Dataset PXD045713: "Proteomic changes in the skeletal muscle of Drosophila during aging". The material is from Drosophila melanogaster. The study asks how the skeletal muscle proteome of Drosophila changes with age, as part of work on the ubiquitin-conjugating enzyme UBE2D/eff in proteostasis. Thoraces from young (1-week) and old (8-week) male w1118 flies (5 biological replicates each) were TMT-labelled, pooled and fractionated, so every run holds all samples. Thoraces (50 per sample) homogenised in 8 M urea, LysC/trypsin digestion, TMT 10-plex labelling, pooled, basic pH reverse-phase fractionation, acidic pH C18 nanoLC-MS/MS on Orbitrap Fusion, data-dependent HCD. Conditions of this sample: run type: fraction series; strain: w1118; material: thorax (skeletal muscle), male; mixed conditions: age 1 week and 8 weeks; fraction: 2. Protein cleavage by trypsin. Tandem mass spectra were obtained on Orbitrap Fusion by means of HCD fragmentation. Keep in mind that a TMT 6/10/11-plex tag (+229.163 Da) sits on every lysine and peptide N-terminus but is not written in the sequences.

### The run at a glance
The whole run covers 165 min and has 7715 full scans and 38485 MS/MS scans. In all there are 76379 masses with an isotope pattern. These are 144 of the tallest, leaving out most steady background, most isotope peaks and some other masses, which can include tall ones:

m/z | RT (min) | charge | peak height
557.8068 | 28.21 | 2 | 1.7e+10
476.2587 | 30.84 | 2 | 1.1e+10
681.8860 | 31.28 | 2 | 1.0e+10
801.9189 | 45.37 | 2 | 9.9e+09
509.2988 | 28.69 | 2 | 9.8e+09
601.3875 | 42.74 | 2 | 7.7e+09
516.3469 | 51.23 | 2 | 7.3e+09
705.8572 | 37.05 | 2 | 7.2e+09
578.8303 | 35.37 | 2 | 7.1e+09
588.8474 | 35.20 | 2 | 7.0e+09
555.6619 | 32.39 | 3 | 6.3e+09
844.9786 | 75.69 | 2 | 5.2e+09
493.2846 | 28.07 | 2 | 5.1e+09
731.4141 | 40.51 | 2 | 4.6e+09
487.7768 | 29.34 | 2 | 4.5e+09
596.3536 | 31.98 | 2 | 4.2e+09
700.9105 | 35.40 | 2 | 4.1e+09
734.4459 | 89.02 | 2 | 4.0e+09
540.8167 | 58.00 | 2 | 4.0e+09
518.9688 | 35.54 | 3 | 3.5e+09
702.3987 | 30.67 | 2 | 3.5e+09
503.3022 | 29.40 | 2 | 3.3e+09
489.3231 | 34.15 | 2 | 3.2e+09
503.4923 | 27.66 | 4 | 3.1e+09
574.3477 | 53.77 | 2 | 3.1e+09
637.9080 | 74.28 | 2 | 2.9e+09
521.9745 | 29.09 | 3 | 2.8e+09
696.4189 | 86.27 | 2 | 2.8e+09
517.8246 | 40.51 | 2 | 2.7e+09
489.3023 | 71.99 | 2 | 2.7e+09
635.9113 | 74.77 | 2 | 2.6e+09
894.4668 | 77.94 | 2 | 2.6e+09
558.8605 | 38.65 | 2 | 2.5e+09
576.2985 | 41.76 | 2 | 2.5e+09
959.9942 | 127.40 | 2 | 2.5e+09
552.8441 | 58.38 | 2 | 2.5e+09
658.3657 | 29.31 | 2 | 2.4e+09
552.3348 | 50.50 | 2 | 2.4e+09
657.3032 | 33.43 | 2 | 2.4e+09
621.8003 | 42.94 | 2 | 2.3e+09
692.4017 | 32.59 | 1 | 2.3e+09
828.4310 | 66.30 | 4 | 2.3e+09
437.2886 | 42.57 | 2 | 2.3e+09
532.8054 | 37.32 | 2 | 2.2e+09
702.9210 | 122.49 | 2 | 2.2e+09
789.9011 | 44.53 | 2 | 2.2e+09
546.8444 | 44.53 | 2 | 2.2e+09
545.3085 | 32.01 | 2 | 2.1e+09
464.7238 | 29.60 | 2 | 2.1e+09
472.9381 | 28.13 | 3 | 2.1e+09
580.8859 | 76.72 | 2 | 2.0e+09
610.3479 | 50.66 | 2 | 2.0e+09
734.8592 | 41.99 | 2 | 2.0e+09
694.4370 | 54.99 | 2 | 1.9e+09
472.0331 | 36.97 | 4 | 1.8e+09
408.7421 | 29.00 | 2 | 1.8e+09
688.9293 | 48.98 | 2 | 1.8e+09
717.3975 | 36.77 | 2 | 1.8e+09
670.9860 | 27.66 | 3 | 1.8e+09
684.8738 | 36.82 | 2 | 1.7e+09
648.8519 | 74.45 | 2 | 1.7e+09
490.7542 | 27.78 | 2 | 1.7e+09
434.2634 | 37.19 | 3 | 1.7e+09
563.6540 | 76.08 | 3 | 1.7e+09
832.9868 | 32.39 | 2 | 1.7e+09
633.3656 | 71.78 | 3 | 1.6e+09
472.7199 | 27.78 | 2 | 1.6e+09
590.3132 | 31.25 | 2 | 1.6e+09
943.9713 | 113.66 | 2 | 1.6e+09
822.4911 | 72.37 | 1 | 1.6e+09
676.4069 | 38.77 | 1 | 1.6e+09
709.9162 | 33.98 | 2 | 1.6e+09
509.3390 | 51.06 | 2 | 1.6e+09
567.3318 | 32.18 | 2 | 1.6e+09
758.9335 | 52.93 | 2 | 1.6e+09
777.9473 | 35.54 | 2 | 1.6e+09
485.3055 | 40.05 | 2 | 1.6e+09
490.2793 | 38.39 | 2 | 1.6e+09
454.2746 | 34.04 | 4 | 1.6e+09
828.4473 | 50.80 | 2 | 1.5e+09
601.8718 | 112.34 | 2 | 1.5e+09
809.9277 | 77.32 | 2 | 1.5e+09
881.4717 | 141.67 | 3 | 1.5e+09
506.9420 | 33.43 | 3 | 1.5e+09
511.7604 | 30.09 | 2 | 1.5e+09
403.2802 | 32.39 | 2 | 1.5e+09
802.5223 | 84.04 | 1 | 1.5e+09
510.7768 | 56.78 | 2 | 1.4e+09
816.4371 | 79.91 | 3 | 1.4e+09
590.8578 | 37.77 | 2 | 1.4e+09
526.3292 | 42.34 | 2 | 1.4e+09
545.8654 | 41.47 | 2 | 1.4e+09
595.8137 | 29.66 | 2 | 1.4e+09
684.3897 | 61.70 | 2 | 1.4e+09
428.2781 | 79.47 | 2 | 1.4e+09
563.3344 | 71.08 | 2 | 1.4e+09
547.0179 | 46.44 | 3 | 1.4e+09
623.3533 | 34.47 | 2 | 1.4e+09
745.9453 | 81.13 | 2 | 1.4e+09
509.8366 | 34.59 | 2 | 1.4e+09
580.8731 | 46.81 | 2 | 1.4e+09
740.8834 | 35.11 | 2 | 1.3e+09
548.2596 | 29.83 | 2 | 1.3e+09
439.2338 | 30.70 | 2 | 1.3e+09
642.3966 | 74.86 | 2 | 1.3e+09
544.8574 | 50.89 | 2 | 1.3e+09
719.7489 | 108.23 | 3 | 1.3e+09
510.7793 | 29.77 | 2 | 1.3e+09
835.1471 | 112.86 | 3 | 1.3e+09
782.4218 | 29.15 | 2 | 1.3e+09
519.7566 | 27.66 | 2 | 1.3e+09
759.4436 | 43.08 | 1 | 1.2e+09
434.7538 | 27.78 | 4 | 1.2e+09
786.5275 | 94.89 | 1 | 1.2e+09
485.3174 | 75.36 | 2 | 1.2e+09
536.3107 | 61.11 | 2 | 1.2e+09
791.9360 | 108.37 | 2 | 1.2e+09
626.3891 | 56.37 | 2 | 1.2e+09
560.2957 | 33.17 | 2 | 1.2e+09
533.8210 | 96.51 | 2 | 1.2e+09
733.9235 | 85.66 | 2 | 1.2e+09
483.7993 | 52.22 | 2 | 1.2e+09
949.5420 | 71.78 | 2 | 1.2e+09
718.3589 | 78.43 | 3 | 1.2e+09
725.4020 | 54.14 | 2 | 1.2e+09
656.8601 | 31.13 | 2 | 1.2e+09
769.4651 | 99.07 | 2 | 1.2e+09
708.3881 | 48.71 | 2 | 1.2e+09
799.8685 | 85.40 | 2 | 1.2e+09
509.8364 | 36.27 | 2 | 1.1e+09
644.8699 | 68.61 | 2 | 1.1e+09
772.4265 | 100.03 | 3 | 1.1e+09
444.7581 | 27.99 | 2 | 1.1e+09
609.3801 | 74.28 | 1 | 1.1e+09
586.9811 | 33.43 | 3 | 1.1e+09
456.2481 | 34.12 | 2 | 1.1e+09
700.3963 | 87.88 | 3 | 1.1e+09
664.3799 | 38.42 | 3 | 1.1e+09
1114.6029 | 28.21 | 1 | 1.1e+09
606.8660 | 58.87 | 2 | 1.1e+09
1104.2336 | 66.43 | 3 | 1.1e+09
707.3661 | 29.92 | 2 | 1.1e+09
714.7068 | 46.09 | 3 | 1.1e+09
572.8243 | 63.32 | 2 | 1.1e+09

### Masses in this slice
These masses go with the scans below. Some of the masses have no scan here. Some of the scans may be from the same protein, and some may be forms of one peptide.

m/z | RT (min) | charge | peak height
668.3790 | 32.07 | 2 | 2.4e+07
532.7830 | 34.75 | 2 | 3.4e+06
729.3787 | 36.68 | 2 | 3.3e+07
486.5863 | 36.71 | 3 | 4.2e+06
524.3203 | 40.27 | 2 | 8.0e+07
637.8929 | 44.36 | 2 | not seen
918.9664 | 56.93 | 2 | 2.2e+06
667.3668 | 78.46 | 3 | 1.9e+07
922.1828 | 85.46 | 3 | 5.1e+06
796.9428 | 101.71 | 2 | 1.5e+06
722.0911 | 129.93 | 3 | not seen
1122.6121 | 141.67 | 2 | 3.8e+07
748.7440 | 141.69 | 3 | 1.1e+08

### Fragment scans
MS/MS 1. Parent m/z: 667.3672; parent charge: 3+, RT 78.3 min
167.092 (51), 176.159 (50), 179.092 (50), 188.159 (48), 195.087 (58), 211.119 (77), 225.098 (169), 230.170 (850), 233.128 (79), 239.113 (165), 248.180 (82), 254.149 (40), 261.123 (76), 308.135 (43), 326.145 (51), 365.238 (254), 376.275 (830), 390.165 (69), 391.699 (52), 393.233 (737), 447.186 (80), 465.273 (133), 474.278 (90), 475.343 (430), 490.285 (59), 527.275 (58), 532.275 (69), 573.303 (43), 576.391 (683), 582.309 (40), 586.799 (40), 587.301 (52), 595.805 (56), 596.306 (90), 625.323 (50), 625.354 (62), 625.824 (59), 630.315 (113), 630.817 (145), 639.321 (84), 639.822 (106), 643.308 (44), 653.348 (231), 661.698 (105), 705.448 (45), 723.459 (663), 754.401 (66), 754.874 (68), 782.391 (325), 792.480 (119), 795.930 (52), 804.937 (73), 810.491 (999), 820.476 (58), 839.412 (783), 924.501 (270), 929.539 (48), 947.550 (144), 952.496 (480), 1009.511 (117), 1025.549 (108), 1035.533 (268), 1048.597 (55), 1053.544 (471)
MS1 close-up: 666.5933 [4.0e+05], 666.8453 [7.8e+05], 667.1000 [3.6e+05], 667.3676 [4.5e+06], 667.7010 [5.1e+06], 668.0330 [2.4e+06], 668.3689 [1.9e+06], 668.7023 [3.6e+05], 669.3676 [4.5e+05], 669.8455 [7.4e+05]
Ion assignments: 211.12 (TH-CO internal), 225.10 (HS internal), 230.17 (whole tag), 233.13 (PY-CO internal), 239.11 (TH internal), 261.12 (PY internal), 308.14 (THS-H2O internal), 326.15 (THS internal), 365.24 (a1), 376.28 (y1), 390.17 (PYE internal), 393.23 (b1), 447.19 (PYEG internal), 465.27 (y6-H2O(2+)), 474.28 (y6(2+)), 475.34 (y2), 490.29 (b2), 576.39 (y3), 586.80 (b8-H2O(2+)), 587.30 (b8-H2O(2+) isotope), 595.81 (b8(2+)), 625.35 (a3), 630.32 (b9-H2O(2+)), 630.82 (b9-H2O(2+) isotope), 639.32 (b9(2+)), 639.82 (b9(2+) isotope), 653.35 (b3), 661.70 (parent-NH3(3+)), 705.45 (y4-H2O), 723.46 (y4), 754.40 (a4), 782.39 (b4), 792.48 (y5-H2O), 810.49 (y5), 839.41 (b5), 924.50 (a6), 929.54 (y6-H2O), 947.55 (y6), 952.50 (b6), 1025.55 (a7), 1035.53 (b7-H2O), 1048.60 (y7), 1053.54 (b7)
Likeliest peptide: YPYEGLTHSFTVK - 0.99
Protein: Neutral ceramidase (CDase, Q9VA70)

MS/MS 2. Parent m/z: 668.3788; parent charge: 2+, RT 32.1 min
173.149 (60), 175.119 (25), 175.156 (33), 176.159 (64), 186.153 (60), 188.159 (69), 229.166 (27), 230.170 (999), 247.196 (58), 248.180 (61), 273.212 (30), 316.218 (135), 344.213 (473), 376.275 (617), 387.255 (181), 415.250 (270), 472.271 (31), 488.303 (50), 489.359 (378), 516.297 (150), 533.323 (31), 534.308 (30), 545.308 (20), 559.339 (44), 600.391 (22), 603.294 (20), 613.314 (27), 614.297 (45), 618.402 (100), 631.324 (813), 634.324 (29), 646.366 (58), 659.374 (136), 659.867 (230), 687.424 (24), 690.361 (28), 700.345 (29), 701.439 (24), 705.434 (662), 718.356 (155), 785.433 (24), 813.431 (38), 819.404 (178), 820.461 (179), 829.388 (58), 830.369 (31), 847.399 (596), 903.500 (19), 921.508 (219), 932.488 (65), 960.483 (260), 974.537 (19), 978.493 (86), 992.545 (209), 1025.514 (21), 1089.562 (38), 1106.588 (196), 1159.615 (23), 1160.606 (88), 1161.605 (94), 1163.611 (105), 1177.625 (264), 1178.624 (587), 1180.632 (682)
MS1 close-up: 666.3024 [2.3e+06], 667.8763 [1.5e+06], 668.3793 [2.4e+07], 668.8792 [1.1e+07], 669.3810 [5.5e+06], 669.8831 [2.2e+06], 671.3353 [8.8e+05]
Ion assignments: 230.17 (whole tag), 316.22 (a1), 344.21 (b1), 376.28 (y1), 387.26 (a2), 415.25 (b2), 488.30 (a3), 489.36 (y2), 516.30 (b3), 600.39 (y3-H2O), 613.31 (b4-H2O), 614.30 (b4-NH3), 618.40 (y3), 631.32 (b4), 659.37 (parent-H2O(2+)), 659.87 (parent-NH3(2+)), 687.42 (y4-H2O), 690.36 (a5), 700.35 (b5-H2O), 705.43 (y4), 718.36 (b5), 819.40 (a6), 820.46 (y5), 829.39 (b6-H2O), 830.37 (b6-NH3), 847.40 (b6), 903.50 (y6-H2O), 921.51 (y6), 932.49 (a7), 960.48 (b7), 974.54 (y7-H2O), 992.55 (y7)
Likeliest peptide: NATDSEIK - 0.99
Protein: DnaJ homolog subfamily B member 9 (Dmel\CG7133, Q9VNW1)

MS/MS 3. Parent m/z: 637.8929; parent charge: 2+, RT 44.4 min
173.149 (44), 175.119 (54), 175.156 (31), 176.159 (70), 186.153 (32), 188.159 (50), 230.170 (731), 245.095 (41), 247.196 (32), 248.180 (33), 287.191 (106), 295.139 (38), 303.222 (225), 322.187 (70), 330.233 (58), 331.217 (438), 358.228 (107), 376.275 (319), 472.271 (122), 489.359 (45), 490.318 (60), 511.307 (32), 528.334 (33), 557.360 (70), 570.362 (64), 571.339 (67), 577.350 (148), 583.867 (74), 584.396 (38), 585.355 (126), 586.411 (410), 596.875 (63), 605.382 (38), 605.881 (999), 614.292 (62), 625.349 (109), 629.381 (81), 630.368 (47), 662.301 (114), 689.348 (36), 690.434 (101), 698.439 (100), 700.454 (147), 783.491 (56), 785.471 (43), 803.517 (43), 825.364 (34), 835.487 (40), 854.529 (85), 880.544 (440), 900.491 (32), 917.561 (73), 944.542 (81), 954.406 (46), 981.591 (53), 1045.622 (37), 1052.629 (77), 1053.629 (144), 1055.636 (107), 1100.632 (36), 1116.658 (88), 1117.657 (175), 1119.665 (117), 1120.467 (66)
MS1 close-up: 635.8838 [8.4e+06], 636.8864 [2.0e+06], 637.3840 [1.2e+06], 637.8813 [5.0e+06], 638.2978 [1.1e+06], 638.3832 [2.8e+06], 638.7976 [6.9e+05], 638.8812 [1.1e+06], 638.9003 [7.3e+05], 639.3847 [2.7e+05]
Ion assignments: 230.17 (whole tag), 330.23 (a1), 358.23 (b1), 376.28 (y1), 472.27 (b2), 490.32 (y2), 557.36 (a3), 577.35 (y3), 585.36 (b3), 629.38 (parent-NH3(2+)), 690.43 (y4), 698.44 (b4), 785.47 (b5), 803.52 (y5), 917.56 (y6)
Likeliest peptide: QNLLSNK - 0.99
Protein: Combover, isoform A (cmb, Q9VU76)

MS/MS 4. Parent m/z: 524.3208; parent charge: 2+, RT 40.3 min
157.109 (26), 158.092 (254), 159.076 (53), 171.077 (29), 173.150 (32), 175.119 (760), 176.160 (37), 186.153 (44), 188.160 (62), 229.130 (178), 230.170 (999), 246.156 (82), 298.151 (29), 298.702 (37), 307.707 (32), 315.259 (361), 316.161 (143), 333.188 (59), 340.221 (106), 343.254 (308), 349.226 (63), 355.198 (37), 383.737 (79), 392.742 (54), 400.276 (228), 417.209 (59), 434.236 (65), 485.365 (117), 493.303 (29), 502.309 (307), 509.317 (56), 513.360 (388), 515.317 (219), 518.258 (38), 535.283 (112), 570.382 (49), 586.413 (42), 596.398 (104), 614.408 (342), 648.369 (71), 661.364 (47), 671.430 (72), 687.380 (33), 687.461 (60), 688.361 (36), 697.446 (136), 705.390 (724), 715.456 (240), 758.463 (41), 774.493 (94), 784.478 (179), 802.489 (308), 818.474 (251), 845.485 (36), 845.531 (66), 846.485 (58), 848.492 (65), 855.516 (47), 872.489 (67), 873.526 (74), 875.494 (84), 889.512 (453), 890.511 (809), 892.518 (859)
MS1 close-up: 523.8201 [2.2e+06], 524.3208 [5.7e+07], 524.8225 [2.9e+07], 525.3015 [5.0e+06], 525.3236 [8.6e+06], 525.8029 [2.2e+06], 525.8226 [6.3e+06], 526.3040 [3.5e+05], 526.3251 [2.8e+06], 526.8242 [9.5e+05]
Ion assignments: 157.11 (y1-H2O), 158.09 (y1-NH3), 159.08 (SA internal), 175.12 (y1), 229.13 (y2-NH3), 230.17 (whole tag), 246.16 (y2), 315.26 (a1), 316.16 (y3-NH3), 333.19 (y3), 343.25 (b1), 400.28 (b2), 417.21 (y4-NH3), 434.24 (y4), 485.37 (a3), 513.36 (b3), 515.32 (parent-H2O(2+)), 518.26 (y5-NH3), 535.28 (y5), 586.41 (a4), 596.40 (b4-H2O), 614.41 (b4), 648.37 (y6), 687.38 (y7-H2O), 687.46 (a5), 688.36 (y7-NH3), 697.45 (b5-H2O), 705.39 (y7), 715.46 (b5), 774.49 (a6), 784.48 (b6-H2O), 802.49 (b6), 845.53 (a7), 855.52 (b7-H2O), 873.53 (b7)
Likeliest peptide: IGLTTSAR - 0.90

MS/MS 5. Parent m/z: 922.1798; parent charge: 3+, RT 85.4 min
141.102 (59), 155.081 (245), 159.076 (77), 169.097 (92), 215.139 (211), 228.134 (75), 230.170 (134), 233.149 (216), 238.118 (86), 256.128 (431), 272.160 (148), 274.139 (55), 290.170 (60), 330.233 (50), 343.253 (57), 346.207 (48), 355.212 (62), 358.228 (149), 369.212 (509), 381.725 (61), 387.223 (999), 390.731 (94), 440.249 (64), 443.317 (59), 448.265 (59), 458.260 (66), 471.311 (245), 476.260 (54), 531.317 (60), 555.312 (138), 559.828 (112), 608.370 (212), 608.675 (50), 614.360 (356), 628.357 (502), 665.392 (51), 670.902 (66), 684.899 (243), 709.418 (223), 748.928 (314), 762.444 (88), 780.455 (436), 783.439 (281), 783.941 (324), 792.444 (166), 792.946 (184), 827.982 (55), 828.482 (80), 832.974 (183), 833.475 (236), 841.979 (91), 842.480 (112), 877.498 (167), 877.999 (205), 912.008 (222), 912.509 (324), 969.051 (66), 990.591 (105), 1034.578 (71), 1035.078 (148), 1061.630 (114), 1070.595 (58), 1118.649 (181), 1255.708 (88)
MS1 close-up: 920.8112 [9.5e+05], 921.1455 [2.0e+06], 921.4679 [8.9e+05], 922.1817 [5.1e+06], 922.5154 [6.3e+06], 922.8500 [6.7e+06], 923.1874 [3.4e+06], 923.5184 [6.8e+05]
Ion assignments: 141.10 (AP-CO internal), 155.08 (PG internal), 159.08 (AS internal), 169.10 (AP internal), 215.14 (y2-H2O), 228.13 (IN internal), 230.17 (whole tag), 233.15 (y2), 238.12 (PGT-H2O internal), 256.13 (PGT internal), 272.16 (y3-H2O), 290.17 (y3), 330.23 (a2), 346.21 (b5-H2O(2+)), 355.21 (b5(2+)), 358.23 (b2), 369.21 (y4-H2O), 381.73 (b6-H2O(2+)), 387.22 (y4), 390.73 (b6(2+)), 440.25 (y5-H2O), 443.32 (a3), 458.26 (y5), 471.31 (b3), 476.26 (PLAGH internal), 531.32 (b9(2+)), 555.31 (y6), 559.83 (b10(2+)), 608.37 (b4), 628.36 (b11(2+)), 684.90 (b12(2+)), 709.42 (b5), 748.93 (b13(2+)), 762.44 (b6-H2O), 780.46 (b6), 783.44 (b14-H2O(2+)), 783.94 (b14-H2O(2+) isotope), 792.44 (b14(2+)), 792.95 (b14(2+) isotope), 832.97 (b15-H2O(2+)), 833.48 (b15-H2O(2+) isotope), 841.98 (b15(2+)), 842.48 (b15(2+) isotope), 912.01 (b17-H2O(2+)), 912.51 (b17-H2O(2+) isotope), 990.59 (b8), 1034.58 (b19(2+)), 1035.08 (b19(2+) isotope), 1061.63 (b9), 1118.65 (b10), 1255.71 (b11)
Likeliest peptide: GAIHTAPLAGHIQSVASINAAPAPGTL - 0.99
Protein: Adult cuticle protein 1 (Acp1, Q26416)

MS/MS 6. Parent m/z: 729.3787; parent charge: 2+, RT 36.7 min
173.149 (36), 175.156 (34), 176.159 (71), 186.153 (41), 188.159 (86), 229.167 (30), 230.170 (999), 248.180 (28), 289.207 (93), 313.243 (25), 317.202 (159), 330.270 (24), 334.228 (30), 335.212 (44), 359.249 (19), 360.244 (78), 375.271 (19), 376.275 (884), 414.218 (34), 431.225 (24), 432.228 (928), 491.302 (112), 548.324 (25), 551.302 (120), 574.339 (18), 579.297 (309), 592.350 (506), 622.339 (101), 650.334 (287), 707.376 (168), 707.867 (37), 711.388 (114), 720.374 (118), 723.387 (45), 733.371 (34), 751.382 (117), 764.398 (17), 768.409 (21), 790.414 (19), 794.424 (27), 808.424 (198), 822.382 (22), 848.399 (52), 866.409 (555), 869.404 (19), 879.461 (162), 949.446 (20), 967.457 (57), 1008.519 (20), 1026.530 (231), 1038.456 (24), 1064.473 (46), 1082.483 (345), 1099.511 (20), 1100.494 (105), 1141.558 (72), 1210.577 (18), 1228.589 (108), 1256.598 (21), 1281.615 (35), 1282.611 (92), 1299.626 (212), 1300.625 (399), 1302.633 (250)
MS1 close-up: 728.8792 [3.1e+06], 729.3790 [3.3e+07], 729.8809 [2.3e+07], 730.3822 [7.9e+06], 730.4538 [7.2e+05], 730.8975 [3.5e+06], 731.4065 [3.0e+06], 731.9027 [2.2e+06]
Ion assignments: 230.17 (whole tag), 289.21 (a1), 317.20 (b1), 359.25 (y1-NH3), 376.28 (y1), 414.22 (b2-H2O), 431.23 (y6-H2O(2+)), 432.23 (b2), 491.30 (y2), 551.30 (a3), 574.34 (y3-H2O), 579.30 (b3), 592.35 (y3), 622.34 (a4), 650.33 (b4), 707.38 (y4), 720.37 (parent-H2O(2+)), 723.39 (a5), 733.37 (b5-H2O), 751.38 (b5), 790.41 (y5-H2O), 808.42 (y5), 848.40 (b6-H2O), 866.41 (b6), 879.46 (y6), 949.45 (b7-H2O), 967.46 (b7), 1008.52 (y7-H2O), 1026.53 (y7), 1064.47 (b8-H2O), 1082.48 (b8), 1141.56 (y8)
Likeliest peptide: SDFATDTDK - 0.99
Protein: GH04692p (CG13013, Q9VXD7)

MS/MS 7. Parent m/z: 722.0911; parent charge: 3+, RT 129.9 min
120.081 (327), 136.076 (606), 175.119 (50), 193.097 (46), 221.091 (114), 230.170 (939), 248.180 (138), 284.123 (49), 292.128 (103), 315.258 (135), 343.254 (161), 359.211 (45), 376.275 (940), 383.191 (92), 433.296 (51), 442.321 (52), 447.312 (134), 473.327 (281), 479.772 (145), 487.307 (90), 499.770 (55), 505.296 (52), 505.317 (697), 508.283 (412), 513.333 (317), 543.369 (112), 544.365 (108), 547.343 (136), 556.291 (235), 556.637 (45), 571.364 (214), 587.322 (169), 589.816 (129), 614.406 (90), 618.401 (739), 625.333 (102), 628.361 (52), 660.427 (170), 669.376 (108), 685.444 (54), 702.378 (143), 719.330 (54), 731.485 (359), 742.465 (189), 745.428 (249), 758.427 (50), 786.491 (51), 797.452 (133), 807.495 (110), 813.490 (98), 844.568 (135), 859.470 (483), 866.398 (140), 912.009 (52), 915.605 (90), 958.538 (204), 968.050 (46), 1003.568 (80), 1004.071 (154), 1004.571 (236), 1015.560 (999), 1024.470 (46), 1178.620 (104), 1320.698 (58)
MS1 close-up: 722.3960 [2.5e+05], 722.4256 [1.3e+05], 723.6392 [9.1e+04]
Ion assignments: 136.08 (Y immonium), 193.10 (GY-CO internal), 221.09 (GY internal), 230.17 (whole tag), 292.13 (GYA internal), 315.26 (a1), 343.25 (b1), 376.28 (y1), 442.32 (b2), 487.31 (y2-H2O), 505.32 (y2), 543.37 (b3), 618.40 (y3), 731.49 (y4), 745.43 (b5), 844.57 (y5), 859.47 (b6), 915.61 (y6), 958.54 (b7), 1015.56 (b8), 1178.62 (b9), 1320.70 (b11)
Likeliest peptide: LVTSDNVGYAALLLEK - 0.99
Protein: Neutral ceramidase (CDase, Q9VA70)

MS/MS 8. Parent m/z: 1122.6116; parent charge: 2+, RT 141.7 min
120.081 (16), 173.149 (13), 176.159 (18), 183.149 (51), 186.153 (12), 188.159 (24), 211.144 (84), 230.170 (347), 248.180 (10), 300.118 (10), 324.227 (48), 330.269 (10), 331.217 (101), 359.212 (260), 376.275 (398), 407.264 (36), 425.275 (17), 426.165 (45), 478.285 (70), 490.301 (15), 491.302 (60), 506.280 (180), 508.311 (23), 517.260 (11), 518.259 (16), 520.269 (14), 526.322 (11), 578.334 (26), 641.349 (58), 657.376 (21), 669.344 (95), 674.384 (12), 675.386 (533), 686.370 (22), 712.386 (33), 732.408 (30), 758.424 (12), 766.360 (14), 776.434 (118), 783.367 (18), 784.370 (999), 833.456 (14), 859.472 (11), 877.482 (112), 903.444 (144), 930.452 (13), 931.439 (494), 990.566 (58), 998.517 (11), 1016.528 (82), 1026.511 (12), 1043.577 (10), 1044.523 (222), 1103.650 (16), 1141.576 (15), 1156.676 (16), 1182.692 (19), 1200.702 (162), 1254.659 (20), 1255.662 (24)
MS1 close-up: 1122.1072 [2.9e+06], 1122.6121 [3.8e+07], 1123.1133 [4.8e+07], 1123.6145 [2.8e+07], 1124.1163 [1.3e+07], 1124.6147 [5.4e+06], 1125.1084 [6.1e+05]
Ion assignments: 120.08 (F immonium), 183.15 (IP-CO internal), 211.14 (IP internal), 230.17 (whole tag), 300.12 (PSD internal), 324.23 (IPL internal), 331.22 (a1), 359.21 (b1), 376.28 (y1), 425.28 (PLLT internal), 426.17 (FYD internal), 478.29 (a2), 491.30 (y2), 506.28 (b2), 526.32 (PLLTT internal), 578.33 (y3), 641.35 (a3), 657.38 (y4-H2O), 669.34 (b3), 675.39 (y4), 758.42 (y5-H2O), 766.36 (b4-H2O), 776.43 (y5), 784.37 (b4), 859.47 (y6-H2O), 877.48 (y6), 903.44 (a5), 931.44 (b5), 990.57 (y7), 1016.53 (a6), 1026.51 (b6-H2O), 1044.52 (b6), 1103.65 (y8), 1141.58 (b7), 1182.69 (y9-H2O), 1200.70 (y9), 1254.66 (b8), 1255.66 (b8 isotope)
Likeliest peptide: EFYDFIPLLTTPSDK - 0.99
Protein: Epoxide hydrolase (Jheh2, Q8SZM7)

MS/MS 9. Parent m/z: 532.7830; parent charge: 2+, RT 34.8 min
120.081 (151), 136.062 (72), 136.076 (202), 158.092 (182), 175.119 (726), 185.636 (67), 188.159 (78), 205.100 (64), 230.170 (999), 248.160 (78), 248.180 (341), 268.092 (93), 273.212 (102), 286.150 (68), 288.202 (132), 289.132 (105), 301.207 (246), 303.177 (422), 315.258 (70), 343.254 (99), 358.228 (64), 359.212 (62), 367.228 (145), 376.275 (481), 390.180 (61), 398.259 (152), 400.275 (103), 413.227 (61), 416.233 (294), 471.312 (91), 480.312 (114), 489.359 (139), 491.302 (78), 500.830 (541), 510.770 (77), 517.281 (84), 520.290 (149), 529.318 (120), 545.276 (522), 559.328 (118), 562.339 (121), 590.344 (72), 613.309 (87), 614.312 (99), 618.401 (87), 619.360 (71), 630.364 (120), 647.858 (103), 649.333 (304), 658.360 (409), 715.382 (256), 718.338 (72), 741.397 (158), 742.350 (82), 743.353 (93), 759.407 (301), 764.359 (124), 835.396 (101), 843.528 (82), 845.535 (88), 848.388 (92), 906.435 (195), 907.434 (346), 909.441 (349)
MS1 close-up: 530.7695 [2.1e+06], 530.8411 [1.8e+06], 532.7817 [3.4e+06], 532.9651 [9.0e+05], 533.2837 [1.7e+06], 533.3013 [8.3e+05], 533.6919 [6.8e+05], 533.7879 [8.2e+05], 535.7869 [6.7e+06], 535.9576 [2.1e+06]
Ion assignments: 158.09 (y1-NH3), 175.12 (y1), 230.17 (whole tag), 273.21 (a1), 289.13 (y2-NH3), 301.21 (b1), 390.18 (y3-NH3), 416.23 (b2), 517.28 (a3), 520.29 (y4), 545.28 (b3), 630.36 (a4), 649.33 (y5), 658.36 (b4), 741.40 (b5-H2O), 759.41 (b5), 764.36 (y6)
Likeliest peptide: ADEITMR - 0.99
Protein: DNA repair protein Rad21 (vtd, Q9UB09)

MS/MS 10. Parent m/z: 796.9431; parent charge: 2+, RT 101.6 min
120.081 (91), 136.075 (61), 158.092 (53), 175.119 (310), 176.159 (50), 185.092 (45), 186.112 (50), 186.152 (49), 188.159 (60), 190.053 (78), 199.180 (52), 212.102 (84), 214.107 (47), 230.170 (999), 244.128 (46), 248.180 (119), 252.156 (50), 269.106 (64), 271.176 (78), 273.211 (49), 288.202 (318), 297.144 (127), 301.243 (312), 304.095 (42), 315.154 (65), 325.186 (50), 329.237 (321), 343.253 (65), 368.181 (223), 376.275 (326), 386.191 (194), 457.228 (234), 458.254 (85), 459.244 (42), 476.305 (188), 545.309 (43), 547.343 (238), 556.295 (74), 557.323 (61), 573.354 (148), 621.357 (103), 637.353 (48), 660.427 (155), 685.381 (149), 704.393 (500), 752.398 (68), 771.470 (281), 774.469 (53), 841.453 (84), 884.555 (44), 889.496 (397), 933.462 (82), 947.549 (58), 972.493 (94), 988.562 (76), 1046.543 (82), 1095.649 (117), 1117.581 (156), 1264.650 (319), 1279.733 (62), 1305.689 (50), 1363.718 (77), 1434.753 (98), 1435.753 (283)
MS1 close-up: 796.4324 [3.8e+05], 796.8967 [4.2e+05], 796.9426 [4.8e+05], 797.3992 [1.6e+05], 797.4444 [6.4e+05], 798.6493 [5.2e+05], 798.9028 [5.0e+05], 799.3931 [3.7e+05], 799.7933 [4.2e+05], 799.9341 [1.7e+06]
Ion assignments: 120.08 (F immonium), 158.09 (y1-NH3), 175.12 (y1), 230.17 (whole tag), 271.18 (y2-NH3), 288.20 (y2), 301.24 (a1), 329.24 (b1), 476.31 (b2), 547.34 (b3), 660.43 (b4), 704.39 (y6), 774.47 (b5), 889.50 (b6), 933.46 (y8), 988.56 (b7), 1046.54 (y9), 1117.58 (y10), 1264.65 (y11), 1305.69 (b10)
Likeliest peptide: VFALNDVTSELR - 0.99
Protein: Combover, isoform A (cmb, Q9VU76)

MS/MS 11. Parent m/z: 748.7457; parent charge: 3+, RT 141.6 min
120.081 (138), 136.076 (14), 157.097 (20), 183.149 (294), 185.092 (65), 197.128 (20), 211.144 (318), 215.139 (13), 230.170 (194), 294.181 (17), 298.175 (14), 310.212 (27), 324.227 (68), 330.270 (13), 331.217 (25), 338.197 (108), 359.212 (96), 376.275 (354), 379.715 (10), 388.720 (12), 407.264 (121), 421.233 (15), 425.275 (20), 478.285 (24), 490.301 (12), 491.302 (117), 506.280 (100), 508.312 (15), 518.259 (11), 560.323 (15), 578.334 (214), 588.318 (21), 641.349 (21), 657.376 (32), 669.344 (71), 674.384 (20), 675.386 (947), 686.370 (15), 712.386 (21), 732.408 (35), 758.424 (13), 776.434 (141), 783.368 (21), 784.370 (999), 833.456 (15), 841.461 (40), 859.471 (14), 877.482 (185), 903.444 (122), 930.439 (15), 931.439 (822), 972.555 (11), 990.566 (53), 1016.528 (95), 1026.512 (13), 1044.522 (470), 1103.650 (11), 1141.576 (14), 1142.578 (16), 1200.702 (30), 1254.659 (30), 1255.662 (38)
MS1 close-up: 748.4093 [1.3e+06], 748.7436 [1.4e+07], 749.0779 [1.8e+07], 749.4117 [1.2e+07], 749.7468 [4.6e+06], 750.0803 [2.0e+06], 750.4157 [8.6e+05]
The same neutral mass as scan 8, at another charge and at about the same time. Recurring here: scan 8's y2, y3, y4, y5, y6, y7, y8 and y9.
Ion assignments: 120.08 (F immonium), 136.08 (Y immonium), 157.10 (PS-CO internal), 183.15 (IP-CO internal), 185.09 (PS internal), 197.13 (LT-H2O internal), 211.14 (IP internal), 215.14 (LT internal), 230.17 (whole tag), 324.23 (IPL internal), 331.22 (a1), 338.20 (y4(2+)), 359.21 (b1), 376.28 (y1), 379.72 (y5-H2O(2+)), 388.72 (y5(2+)), 425.28 (PLLT internal), 478.29 (a2), 491.30 (y2), 506.28 (b2), 560.32 (y3-H2O), 578.33 (y3), 641.35 (a3), 657.38 (y4-H2O), 669.34 (b3), 675.39 (y4), 758.42 (y5-H2O), 776.43 (y5), 784.37 (b4), 859.47 (y6-H2O), 877.48 (y6), 903.44 (a5), 931.44 (b5), 972.56 (y7-H2O), 990.57 (y7), 1016.53 (a6), 1026.51 (b6-H2O), 1044.52 (b6), 1103.65 (y8), 1141.58 (b7), 1142.58 (b7 isotope), 1200.70 (y9), 1254.66 (b8), 1255.66 (b8 isotope)
Likeliest peptide: EFYDFIPLLTTPSDK - 0.99
Protein: Epoxide hydrolase (Jheh2, Q8SZM7)

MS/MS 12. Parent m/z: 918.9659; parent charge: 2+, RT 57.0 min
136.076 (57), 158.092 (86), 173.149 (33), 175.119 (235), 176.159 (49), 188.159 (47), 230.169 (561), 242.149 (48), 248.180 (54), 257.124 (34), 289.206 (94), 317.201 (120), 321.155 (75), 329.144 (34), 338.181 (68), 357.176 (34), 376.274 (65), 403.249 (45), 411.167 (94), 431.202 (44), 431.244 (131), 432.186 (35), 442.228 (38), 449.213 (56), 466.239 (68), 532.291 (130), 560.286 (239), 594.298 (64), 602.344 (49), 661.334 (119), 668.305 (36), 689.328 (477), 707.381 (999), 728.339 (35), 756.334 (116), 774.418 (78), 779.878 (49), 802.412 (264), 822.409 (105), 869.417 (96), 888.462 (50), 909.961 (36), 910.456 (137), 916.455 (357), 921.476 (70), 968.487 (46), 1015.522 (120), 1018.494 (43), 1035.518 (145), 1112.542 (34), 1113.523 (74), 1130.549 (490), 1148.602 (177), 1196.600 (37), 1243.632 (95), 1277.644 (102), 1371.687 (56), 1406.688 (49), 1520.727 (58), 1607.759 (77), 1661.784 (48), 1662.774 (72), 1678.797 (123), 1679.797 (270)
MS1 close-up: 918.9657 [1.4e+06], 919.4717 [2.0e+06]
Ion assignments: 136.08 (Y immonium), 158.09 (y1-NH3), 175.12 (y1), 230.17 (whole tag), 242.15 (LQ internal), 257.12 (QQ internal), 289.21 (a1), 317.20 (b1), 321.16 (y2-NH3), 329.14 (NVD internal), 338.18 (y2), 357.18 (ELN internal), 403.25 (a2), 431.24 (b2), 442.23 (LNVD internal), 449.21 (y3-NH3), 466.24 (y3), 532.29 (a3), 560.29 (b3), 594.30 (y4), 661.33 (a4), 689.33 (b4), 707.38 (y5), 774.42 (a5), 802.41 (b5), 822.41 (y6), 888.46 (a6), 909.96 (parent-H2O(2+)), 910.46 (parent-NH3(2+)), 916.46 (b6), 921.48 (y7), 1015.52 (b7), 1018.49 (y8-NH3), 1035.52 (y8), 1112.54 (b8-H2O), 1113.52 (b8-NH3), 1130.55 (b8), 1148.60 (y9), 1243.63 (b9), 1277.64 (y10), 1371.69 (b10), 1406.69 (y11), 1520.73 (y12)
Likeliest peptide: SNEELNVDLQQYR - 0.99
Protein: Combover, isoform A (cmb, Q9VU76)

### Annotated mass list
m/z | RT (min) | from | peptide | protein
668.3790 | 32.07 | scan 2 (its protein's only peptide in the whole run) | NATDSEIK | DnaJ homolog subfamily B member 9 (Q9VNW1) (rests on one peptide)
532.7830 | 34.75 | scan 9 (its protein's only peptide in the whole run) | ADEITMR | vtd (rests on one peptide)
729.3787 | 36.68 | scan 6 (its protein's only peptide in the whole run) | SDFATDTDK | GH04692p (Q9VXD7) (rests on one peptide)
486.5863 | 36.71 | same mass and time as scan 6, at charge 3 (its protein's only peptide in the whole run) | SDFATDTDK | GH04692p (Q9VXD7) (rests on one peptide)
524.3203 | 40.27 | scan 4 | IGLTTSAR | -
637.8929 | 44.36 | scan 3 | QNLLSNK | cmb
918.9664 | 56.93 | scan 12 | SNEELNVDLQQYR | cmb
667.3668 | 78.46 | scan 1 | YPYEGLTHSFTVK | CDase
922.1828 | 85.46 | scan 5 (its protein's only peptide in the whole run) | GAIHTAPLAGHIQSVASINAAPAPGTL | Acp1 (rests on one peptide)
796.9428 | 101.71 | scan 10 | VFALNDVTSELR | cmb
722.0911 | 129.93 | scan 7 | LVTSDNVGYAALLLEK | CDase
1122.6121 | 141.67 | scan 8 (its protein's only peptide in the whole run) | EFYDFIPLLTTPSDK | Jheh2 (rests on one peptide)
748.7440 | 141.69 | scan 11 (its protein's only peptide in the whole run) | EFYDFIPLLTTPSDK | Jheh2 (rests on one peptide)

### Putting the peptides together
- Scans 1 and 7: 2 peptides of Neutral ceramidase (CDase, Q9VA70). These scans cover residues 235-250 and 690-702 of its 704 residues.
- Scans 3, 10 and 12: 3 peptides of Combover, isoform A (cmb, Q9VU76). These scans cover residues 591-602 and 1091-1110 of its 1657 residues.